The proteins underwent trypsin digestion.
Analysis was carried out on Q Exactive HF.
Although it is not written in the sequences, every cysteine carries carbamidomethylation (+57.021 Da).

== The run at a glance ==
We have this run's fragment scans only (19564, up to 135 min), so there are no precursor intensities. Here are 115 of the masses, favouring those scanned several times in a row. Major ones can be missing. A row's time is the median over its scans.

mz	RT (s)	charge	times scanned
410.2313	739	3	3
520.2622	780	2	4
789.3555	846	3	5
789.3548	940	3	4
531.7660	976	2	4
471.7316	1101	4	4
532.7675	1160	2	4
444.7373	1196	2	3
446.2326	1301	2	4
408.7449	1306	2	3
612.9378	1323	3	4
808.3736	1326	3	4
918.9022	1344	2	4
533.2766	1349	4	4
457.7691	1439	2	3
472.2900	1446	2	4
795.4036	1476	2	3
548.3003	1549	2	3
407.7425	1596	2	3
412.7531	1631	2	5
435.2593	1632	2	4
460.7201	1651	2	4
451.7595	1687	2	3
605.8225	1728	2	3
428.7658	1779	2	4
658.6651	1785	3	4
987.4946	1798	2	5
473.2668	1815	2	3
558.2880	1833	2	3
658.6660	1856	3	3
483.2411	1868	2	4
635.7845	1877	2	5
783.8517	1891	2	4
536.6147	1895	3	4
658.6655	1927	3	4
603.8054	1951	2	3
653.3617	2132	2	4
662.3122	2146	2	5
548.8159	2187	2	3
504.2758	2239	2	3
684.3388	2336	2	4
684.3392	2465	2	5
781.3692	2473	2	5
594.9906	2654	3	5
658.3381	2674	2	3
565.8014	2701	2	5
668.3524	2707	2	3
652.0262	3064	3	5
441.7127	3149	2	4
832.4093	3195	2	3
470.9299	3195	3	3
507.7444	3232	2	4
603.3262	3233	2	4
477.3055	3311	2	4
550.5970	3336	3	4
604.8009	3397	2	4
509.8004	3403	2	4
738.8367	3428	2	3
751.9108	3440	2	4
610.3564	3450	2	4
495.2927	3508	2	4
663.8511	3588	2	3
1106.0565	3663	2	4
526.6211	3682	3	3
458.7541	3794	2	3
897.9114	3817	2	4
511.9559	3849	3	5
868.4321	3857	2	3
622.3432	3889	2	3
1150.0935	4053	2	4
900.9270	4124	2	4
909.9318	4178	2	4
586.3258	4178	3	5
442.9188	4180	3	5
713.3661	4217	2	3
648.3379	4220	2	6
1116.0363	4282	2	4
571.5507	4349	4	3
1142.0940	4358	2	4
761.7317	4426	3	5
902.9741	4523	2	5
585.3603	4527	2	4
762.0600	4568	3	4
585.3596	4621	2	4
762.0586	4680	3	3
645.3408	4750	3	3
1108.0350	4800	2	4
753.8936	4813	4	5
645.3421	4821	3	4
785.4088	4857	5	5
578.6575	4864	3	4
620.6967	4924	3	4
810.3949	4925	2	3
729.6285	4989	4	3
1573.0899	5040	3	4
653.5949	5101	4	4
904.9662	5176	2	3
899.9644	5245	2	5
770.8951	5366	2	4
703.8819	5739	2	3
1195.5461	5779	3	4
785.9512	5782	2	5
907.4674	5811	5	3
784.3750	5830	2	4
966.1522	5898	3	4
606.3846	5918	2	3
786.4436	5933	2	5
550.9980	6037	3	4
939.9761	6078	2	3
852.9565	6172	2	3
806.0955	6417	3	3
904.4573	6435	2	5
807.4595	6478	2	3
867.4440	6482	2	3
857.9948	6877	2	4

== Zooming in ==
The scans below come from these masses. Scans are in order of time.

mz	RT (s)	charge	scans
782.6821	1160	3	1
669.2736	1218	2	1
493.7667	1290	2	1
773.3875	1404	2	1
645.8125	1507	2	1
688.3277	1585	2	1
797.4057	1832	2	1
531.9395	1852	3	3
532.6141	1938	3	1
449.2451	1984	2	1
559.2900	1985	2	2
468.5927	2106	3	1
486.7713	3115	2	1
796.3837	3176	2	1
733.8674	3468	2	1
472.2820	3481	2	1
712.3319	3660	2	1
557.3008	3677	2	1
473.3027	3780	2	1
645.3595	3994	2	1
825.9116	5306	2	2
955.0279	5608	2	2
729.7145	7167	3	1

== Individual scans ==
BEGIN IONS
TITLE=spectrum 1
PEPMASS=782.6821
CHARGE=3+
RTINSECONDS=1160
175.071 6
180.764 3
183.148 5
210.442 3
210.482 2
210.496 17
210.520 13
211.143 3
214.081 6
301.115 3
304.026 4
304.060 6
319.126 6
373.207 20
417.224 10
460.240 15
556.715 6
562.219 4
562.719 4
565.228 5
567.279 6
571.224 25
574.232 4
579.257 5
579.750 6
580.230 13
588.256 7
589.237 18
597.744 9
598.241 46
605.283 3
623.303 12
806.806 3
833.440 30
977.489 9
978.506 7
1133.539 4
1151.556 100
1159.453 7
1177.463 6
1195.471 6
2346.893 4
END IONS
Sequences that fit:
  QETFDSETQESRDSAYVEPK (0.60)
Ions assigned:
mz,ion
373.207,y3
567.279,y10-H2O^2+
1133.539,y10-H2O
1151.556,y10
1177.463,b10-H2O
1195.471,b10

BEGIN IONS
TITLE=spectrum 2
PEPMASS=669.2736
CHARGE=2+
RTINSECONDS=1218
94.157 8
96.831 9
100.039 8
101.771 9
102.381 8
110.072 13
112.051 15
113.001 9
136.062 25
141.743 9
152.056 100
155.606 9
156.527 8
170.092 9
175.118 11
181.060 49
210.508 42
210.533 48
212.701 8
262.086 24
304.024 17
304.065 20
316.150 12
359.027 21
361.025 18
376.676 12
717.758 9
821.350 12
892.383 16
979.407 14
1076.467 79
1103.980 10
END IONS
Sequences that fit:
  NM(ox)PSAWEDESR (0.99)
Ions assigned:
mz,ion
175.118,y1
262.086,b2
821.350,y6
892.383,y7
979.407,y8
1076.467,y9

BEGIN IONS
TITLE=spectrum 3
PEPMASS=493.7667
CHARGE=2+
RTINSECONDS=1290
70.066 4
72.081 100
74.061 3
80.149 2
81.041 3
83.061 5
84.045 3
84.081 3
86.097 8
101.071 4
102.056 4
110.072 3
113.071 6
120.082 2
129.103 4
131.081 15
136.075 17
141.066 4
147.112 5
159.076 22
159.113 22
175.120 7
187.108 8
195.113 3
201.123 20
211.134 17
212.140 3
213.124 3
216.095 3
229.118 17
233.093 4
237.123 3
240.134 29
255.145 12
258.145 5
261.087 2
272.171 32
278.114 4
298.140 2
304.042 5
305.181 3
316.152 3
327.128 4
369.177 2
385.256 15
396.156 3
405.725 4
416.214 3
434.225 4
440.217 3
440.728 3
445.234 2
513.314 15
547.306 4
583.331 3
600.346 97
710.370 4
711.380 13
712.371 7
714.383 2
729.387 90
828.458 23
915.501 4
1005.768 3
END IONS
Sequences that fit:
  ASVESQLPR (0.99)
Ions assigned:
mz,ion
70.066,immonium P
72.081,immonium V
84.045,immonium E-H2O
86.097,immonium L/I
101.071,immonium Q
102.056,immonium E
131.081,a2
141.066,b2-H2O
159.076,b2
159.113,int(SV-CO)
175.120,y1
187.108,int(SV)
201.123,int(VE-CO)
229.118,int(VE)
240.134,b3-H2O
255.145,y2-NH3
258.145,b3
272.171,y2
298.140,int(SVE-H2O)
316.152,int(SVE)
369.177,b4-H2O
385.256,y3
405.725,y7-H2O^2+
513.314,y4
600.346,y5
711.380,y6-H2O
712.371,y6-NH3
729.387,y6
828.458,y7

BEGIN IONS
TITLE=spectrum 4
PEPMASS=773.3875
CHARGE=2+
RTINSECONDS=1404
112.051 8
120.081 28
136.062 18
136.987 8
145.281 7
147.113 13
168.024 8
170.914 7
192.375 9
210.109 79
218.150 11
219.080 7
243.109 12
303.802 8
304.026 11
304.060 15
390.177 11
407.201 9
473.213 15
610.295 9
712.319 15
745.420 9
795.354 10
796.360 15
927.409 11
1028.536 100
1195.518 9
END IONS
Sequences that fit:
  AGFGGQPGESNQVVAK (0.90)
Ions assigned:
mz,ion
120.081,immonium F
147.113,y1
218.150,y2
243.109,int(GGQ)
390.177,b5
745.420,y7
1028.536,y10

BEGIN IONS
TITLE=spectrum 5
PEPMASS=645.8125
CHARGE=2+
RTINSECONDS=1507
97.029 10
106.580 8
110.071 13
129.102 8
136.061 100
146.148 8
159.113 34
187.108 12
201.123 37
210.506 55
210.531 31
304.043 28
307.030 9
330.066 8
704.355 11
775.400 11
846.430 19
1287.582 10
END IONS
Sequences that fit:
  SVEEAADAAAASAK (0.90)
Ions assigned:
mz,ion
129.102,y1-H2O
159.113,a2
187.108,b2
201.123,y2-NH3
704.355,y8
775.400,y9
846.430,y10

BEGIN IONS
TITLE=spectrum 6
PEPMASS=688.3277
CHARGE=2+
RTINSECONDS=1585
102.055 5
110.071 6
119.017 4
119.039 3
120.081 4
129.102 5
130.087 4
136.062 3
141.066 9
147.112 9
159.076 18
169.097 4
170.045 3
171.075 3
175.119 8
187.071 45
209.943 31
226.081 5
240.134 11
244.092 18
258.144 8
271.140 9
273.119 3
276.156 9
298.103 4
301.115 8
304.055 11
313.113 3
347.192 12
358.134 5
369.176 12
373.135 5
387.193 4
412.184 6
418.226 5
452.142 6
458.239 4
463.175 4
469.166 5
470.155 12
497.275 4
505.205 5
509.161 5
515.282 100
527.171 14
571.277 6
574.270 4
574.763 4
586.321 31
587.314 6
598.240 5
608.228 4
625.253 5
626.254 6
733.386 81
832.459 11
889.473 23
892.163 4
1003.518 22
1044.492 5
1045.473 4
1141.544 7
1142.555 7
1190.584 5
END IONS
Sequences that fit:
  GEGENGVFAPAAEK (0.99)
Ions assigned:
mz,ion
102.055,immonium E
120.081,immonium F
129.102,y1-H2O
130.087,y1-NH3
147.112,y1
159.076,a2
169.097,int(AP)
187.071,b2
226.081,b3-H2O
240.134,int(APA)
244.092,b3
258.144,y2-H2O
271.140,int(NGV)
276.156,y2
301.115,int(GEN)
347.192,y3
358.134,int(GENG)
369.176,int(PAAE)
373.135,b4
418.226,y4
469.166,b5-H2O
470.155,b5-NH3
497.275,y5-H2O
515.282,y5
527.171,b6-NH3
586.321,y6
625.253,b7-H2O
733.386,y7
832.459,y8
889.473,y9
1003.518,y10

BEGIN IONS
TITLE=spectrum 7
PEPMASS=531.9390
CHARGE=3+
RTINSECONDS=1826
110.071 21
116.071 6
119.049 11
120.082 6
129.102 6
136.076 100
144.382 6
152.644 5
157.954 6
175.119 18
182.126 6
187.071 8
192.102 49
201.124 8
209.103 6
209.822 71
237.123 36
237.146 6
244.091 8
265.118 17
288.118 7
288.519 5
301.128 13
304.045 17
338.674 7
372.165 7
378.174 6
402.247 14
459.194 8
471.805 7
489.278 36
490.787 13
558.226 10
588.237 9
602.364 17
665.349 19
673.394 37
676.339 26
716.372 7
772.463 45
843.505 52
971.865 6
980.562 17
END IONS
Sequences that fit:
  YTGEYHAVAISGAVR (0.99)
Ions assigned:
mz,ion
110.071,immonium H
136.076,immonium Y
175.119,y1
187.071,int(GE)
201.124,int(IS)
209.103,int(HA)
237.123,a2
265.118,b2
288.118,int(TGE)
301.128,int(YH)
372.165,int(YHA)
402.247,y4
489.278,y5
490.787,y10^2+
602.364,y6
665.349,y13^2+
673.394,y7
772.463,y8
843.505,y9
980.562,y10

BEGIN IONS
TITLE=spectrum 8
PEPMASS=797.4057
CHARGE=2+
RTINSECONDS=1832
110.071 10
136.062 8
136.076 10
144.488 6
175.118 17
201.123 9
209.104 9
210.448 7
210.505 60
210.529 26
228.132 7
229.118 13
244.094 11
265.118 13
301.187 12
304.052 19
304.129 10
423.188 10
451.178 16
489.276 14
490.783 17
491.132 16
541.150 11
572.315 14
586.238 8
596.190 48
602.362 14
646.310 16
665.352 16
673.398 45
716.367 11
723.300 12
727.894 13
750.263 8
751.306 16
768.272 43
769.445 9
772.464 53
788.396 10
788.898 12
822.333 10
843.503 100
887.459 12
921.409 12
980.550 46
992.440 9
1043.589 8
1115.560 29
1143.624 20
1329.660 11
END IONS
Same neutral mass as scan 7, at another charge and at about the same time. Shared peaks include that scan's y5, y6, y7, y8, y9, y10, y10^2+ and y13^2+.
Sequences that fit:
  YTGEYHAVAISGAVR (0.99)
Ions assigned:
mz,ion
110.071,immonium H
136.076,immonium Y
175.118,y1
201.123,int(IS)
209.104,int(HA)
228.132,int(GAV)
265.118,b2
304.129,b3-H2O
423.188,a4
451.178,b4
489.276,y5
490.783,y10^2+
572.315,y11^2+
602.362,y6
665.352,y13^2+
673.398,y7
751.306,b6
772.464,y8
788.396,prec-H2O^2+
788.898,prec-NH3^2+
822.333,b7
843.503,y9
921.409,b8
980.550,y10
992.440,b9
1143.624,y11

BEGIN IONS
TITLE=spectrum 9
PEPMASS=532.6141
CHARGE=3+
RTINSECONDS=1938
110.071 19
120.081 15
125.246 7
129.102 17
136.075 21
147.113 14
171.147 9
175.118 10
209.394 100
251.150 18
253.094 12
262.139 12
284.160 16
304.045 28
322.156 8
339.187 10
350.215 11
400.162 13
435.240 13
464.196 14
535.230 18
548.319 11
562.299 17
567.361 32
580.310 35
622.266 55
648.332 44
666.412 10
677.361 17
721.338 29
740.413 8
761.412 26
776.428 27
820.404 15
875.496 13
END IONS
Sequences that fit:
  LHVTEPVVVSASDDK (0.99)
Ions assigned:
mz,ion
110.071,immonium H
129.102,y1-H2O
147.113,y1
251.150,b2
262.139,y2
339.187,b6^2+
350.215,b3
464.196,y4
535.230,y5
562.299,b5-H2O
580.310,b5
622.266,y6
677.361,b6
721.338,y7
776.428,b7
820.404,y8
875.496,b8

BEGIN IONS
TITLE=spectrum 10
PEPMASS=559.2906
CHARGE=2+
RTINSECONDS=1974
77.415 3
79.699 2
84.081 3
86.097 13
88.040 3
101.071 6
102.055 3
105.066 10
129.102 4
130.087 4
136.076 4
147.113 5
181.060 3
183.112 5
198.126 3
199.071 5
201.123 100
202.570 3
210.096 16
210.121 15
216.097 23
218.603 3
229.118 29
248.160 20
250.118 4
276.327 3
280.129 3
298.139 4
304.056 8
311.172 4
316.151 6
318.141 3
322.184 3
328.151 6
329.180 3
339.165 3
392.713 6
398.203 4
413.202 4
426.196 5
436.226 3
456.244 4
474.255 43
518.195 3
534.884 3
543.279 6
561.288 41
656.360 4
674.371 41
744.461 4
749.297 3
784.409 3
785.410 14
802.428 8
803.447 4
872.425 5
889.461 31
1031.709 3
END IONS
Sequences that fit:
  DLSQLSPETK (0.99)
Ions assigned:
mz,ion
84.081,immonium K-NH3
86.097,immonium L/I
88.040,a1
101.071,immonium Q
102.055,immonium E
129.102,y1-H2O
130.087,y1-NH3
147.113,y1
201.123,a2
216.097,int(SQ)
229.118,b2
248.160,y2
298.139,b3-H2O
311.172,int(LSQ-H2O)
316.151,b3
328.151,int(PET)
329.180,int(LSQ)
392.713,y7-H2O^2+
426.196,b4-H2O
436.226,y8-H2O^2+
456.244,y4-H2O
474.255,y4
543.279,y5-H2O
561.288,y5
656.360,y6-H2O
674.371,y6
785.410,y7-NH3
802.428,y7
889.461,y8

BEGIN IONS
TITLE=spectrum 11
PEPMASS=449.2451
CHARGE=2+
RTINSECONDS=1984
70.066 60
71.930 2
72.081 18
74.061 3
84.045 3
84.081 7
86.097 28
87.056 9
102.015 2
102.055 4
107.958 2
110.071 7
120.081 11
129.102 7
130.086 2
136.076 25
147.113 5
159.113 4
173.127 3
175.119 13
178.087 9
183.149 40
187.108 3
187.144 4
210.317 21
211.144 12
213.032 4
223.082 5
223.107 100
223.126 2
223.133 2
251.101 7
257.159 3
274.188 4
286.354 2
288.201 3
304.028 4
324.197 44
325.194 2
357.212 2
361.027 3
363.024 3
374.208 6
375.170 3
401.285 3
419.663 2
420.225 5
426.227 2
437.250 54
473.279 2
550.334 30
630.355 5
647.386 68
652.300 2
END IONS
Sequences that fit:
  SYPIYVR (0.98)
Ions assigned:
mz,ion
70.066,immonium P
72.081,immonium V
86.097,immonium L/I
136.076,immonium Y
175.119,y1
183.149,int(PI-CO)
211.144,int(PI)
223.107,a2
251.101,b2
257.159,y2-NH3
274.188,y2
324.197,y5^2+
374.208,int(YPI)
420.225,y3-NH3
437.250,y3
550.334,y4
630.355,y5-NH3
647.386,y5

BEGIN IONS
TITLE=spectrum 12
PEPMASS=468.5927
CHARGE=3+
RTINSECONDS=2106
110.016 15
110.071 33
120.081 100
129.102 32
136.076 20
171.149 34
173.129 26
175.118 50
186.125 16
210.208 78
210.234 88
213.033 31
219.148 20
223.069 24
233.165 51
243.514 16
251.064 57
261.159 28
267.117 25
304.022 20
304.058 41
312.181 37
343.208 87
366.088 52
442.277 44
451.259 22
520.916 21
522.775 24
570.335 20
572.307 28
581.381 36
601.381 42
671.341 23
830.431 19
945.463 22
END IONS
Sequences that fit:
  IFVVDNDGLQRK (0.90)
Ions assigned:
mz,ion
120.081,immonium F
129.102,y1-H2O
233.165,a2
261.159,b2
522.775,y9^2+
572.307,y10^2+
601.381,y5
671.341,b6-NH3
945.463,y8

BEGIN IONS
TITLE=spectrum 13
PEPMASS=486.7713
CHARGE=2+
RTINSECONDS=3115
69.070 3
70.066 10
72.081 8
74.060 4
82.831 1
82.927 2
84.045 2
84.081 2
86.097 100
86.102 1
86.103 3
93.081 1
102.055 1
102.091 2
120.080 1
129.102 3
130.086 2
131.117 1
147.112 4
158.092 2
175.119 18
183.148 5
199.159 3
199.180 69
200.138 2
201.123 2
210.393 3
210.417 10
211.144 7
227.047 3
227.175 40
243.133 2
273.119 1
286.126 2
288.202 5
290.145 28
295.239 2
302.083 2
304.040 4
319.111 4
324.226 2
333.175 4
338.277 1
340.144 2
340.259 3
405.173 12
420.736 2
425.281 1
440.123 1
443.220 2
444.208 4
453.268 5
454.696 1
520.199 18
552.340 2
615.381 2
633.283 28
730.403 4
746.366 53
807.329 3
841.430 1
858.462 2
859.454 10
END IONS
Sequences that fit:
  ILLLDDDR (0.99)
Ions assigned:
mz,ion
86.097,immonium L/I
158.092,y1-NH3
175.119,y1
199.180,a2
227.175,b2
273.119,y2-NH3
290.145,y2
340.259,b3
405.173,y3
520.199,y4
633.283,y5
746.366,y6
859.454,y7

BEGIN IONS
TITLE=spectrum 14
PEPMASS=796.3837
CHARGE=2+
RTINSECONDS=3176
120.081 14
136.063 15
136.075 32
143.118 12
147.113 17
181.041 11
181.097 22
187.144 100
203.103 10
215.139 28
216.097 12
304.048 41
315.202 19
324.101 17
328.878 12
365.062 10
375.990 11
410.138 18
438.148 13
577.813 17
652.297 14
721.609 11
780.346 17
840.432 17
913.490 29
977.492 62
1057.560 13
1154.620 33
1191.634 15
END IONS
Sequences that fit:
  YCNPGPLQFAEPAK (0.90)
Ions assigned:
mz,ion
120.081,immonium F
136.075,immonium Y
147.113,y1
315.202,y3
324.101,b2
438.148,b3
577.813,y11^2+
1057.560,y10
1154.620,y11

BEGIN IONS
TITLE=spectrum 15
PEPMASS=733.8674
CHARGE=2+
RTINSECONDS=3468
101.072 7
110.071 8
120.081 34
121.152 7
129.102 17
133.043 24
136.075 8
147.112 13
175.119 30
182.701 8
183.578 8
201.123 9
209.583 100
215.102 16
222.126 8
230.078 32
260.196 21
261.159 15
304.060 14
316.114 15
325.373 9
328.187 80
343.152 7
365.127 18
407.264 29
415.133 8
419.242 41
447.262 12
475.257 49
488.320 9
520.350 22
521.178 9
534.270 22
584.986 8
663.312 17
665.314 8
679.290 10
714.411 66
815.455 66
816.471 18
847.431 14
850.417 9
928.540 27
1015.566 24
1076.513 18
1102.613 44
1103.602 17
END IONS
Sequences that fit:
  FGCSSITPELISR (0.99)
Ions assigned:
mz,ion
120.081,immonium F
133.043,immonium C(cam)
175.119,y1
365.127,b3
488.320,y4
521.178,b5-H2O
714.411,y6
815.455,y7
928.540,y8
1015.566,y9
1102.613,y10

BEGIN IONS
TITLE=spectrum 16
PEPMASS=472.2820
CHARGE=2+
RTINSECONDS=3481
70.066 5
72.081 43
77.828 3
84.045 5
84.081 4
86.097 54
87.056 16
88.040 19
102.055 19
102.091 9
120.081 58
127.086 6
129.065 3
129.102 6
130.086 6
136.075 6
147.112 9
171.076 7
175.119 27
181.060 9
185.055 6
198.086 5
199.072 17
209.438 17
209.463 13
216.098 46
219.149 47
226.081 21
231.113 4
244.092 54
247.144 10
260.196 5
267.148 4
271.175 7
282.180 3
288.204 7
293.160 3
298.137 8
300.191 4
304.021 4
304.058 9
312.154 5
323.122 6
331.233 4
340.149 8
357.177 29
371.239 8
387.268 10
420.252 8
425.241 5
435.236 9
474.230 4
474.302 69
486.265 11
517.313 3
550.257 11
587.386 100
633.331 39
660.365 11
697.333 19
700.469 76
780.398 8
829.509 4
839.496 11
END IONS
Sequences that fit:
  NELLSVLR (0.98)
Ions assigned:
mz,ion
72.081,immonium V
84.045,immonium E-H2O
86.097,immonium L/I
87.056,a1
102.055,immonium E
175.119,y1
216.098,a2
226.081,b2-H2O
244.092,b2
271.175,y2-NH3
282.180,int(LSV-H2O)
288.204,y2
300.191,int(LSV)
340.149,b3-NH3
357.177,b3
387.268,y3
474.302,y4
587.386,y5
700.469,y6
829.509,y7

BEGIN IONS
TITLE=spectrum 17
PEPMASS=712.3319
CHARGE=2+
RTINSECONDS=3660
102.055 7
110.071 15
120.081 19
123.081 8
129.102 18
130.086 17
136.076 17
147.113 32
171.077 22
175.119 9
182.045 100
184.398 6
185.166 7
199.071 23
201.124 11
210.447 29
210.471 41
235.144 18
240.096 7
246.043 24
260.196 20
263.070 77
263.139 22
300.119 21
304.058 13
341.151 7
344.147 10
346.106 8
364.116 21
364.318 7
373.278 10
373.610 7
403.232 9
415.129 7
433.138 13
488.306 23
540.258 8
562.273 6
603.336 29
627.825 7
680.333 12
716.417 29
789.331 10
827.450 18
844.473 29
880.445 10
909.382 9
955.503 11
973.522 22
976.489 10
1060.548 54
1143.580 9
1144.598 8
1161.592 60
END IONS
Sequences that fit:
  DM(ox)TSEQLDDILK (0.99)
Ions assigned:
mz,ion
102.055,immonium E
129.102,y1-H2O
130.086,y1-NH3
147.113,y1
199.071,b2-CH4SO
260.196,y2
263.070,b2
300.119,b3-CH4SO
344.147,int(LDD)
346.106,b3-H2O
364.116,b3
373.278,y3
433.138,b4-H2O
488.306,y4
603.336,y5
680.333,prec-CH4SO^2+
716.417,y6
827.450,y7-NH3
844.473,y7
955.503,y8-H2O
973.522,y8
1060.548,y9
1143.580,y10-H2O
1161.592,y10

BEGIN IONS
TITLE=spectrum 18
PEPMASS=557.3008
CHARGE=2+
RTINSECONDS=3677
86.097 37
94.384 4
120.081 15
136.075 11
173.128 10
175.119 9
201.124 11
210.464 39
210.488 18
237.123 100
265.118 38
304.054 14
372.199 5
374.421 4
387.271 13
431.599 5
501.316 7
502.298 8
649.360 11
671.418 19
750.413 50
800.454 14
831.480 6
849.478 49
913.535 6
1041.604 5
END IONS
Sequences that fit:
  TYVTFDVIR (0.99)
Ions assigned:
mz,ion
86.097,immonium L/I
120.081,immonium F
136.075,immonium Y
173.128,int(VT-CO)
175.119,y1
201.124,int(VT)
237.123,a2
265.118,b2
387.271,y3
502.298,y4
649.360,y5
750.413,y6
831.480,y7-H2O
849.478,y7

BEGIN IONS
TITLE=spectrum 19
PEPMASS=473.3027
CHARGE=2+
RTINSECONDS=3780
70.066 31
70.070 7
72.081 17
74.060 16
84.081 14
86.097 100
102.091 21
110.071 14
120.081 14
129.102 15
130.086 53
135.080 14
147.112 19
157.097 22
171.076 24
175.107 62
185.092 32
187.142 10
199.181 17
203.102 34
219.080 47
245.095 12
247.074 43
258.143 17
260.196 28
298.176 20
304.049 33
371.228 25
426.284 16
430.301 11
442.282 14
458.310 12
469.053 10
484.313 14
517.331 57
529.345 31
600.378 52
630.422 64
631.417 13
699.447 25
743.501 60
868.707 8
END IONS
Sequences that fit:
  TTLISGLLK (0.99)
Ions assigned:
mz,ion
74.060,a1
84.081,immonium K-NH3
86.097,immonium L/I
129.102,y1-H2O
130.086,y1-NH3
147.112,y1
175.107,a2
185.092,b2-H2O
203.102,b2
258.143,int(ISG)
260.196,y2
298.176,b3-H2O
371.228,int(LISG)
430.301,y4
517.331,y5
630.422,y6
743.501,y7

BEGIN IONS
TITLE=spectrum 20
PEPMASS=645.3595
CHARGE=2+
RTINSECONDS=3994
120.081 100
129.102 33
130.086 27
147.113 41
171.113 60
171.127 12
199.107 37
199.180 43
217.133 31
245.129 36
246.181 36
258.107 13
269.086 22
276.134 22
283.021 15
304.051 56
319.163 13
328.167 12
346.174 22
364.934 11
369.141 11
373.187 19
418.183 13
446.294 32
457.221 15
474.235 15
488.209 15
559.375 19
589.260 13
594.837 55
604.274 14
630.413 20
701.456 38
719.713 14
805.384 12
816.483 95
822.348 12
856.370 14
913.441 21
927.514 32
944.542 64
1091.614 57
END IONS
Sequences that fit:
  TPFQDAALSIVK (0.99)
Ions assigned:
mz,ion
120.081,immonium F
129.102,y1-H2O
130.086,y1-NH3
147.113,y1
171.113,a2
199.107,b2
217.133,int(PF-CO)
245.129,int(PF)
246.181,y2
258.107,int(DAA)
276.134,int(FQ)
328.167,b3-H2O
346.174,b3
373.187,int(PFQ)
446.294,y4
474.235,b4
559.375,y5
589.260,b5
594.837,y11^2+
630.413,y6
701.456,y7
816.483,y8
913.441,b9-H2O
927.514,y9-NH3
944.542,y9
1091.614,y10

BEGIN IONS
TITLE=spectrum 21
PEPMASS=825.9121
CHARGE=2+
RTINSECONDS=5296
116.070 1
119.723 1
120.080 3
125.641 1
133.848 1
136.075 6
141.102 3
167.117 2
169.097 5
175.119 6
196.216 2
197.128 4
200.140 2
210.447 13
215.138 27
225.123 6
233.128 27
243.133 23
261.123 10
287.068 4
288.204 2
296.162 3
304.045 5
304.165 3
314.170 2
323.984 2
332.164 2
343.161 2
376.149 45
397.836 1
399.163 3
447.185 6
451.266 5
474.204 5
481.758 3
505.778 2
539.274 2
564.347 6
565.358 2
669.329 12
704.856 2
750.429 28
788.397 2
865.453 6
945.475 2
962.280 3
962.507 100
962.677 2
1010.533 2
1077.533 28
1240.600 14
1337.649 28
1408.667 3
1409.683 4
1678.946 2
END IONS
Sequences that fit:
  ELAPYDPDWLYIR (0.99)
Ions assigned:
mz,ion
136.075,immonium Y
141.102,int(AP-CO)
169.097,int(AP)
175.119,y1
215.138,a2
225.123,b2-H2O
233.128,int(PY-CO)
243.133,b2
261.123,int(PY)
288.204,y2
296.162,b3-H2O
314.170,b3
376.149,int(PYD)
399.163,int(PDW)
447.185,int(APYD)
451.266,y3
481.758,y7^2+
539.274,y8^2+
564.347,y4
669.329,y10^2+
750.429,y5
788.397,int(PDWLYI)
865.453,y6
945.475,y7-NH3
962.507,y7
1077.533,y8
1240.600,y9
1337.649,y10

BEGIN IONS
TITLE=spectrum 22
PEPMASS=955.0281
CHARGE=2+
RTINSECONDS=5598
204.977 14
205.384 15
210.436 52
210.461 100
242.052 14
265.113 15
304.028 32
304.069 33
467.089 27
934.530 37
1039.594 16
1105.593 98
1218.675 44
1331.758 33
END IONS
Sequences that fit:
  YTEALLIGNPTALLYTR (0.90)
Ions assigned:
mz,ion
265.113,b2
934.530,y8
1105.593,y10
1218.675,y11
1331.758,y12

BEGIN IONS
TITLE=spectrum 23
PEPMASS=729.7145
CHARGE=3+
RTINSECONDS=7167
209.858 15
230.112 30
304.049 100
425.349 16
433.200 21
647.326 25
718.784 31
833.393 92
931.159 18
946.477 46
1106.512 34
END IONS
Sequences that fit:
  AALNEGLSVILCIGETLEER (0.90)
Ions assigned:
mz,ion
433.200,y3
647.326,y5
833.393,y7
946.477,y8
1106.512,y9

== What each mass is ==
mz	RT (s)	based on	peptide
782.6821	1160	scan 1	QETFDSETQESRDSAYVEPK (uncertain)
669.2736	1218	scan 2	NM(ox)PSAWEDESR
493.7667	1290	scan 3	ASVESQLPR
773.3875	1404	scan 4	AGFGGQPGESNQVVAK
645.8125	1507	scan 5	SVEEAADAAAASAK
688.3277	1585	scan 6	GEGENGVFAPAAEK
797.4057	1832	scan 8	YTGEYHAVAISGAVR
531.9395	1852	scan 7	YTGEYHAVAISGAVR
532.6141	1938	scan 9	LHVTEPVVVSASDDK
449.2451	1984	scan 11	SYPIYVR
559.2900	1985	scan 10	DLSQLSPETK
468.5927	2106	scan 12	IFVVDNDGLQRK
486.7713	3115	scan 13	ILLLDDDR
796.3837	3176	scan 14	YCNPGPLQFAEPAK
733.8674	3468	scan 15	FGCSSITPELISR
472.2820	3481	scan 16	NELLSVLR
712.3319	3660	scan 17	DM(ox)TSEQLDDILK
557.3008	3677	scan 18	TYVTFDVIR
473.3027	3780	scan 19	TTLISGLLK
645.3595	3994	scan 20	TPFQDAALSIVK
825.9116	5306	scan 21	ELAPYDPDWLYIR
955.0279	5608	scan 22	YTEALLIGNPTALLYTR
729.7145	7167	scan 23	AALNEGLSVILCIGETLEER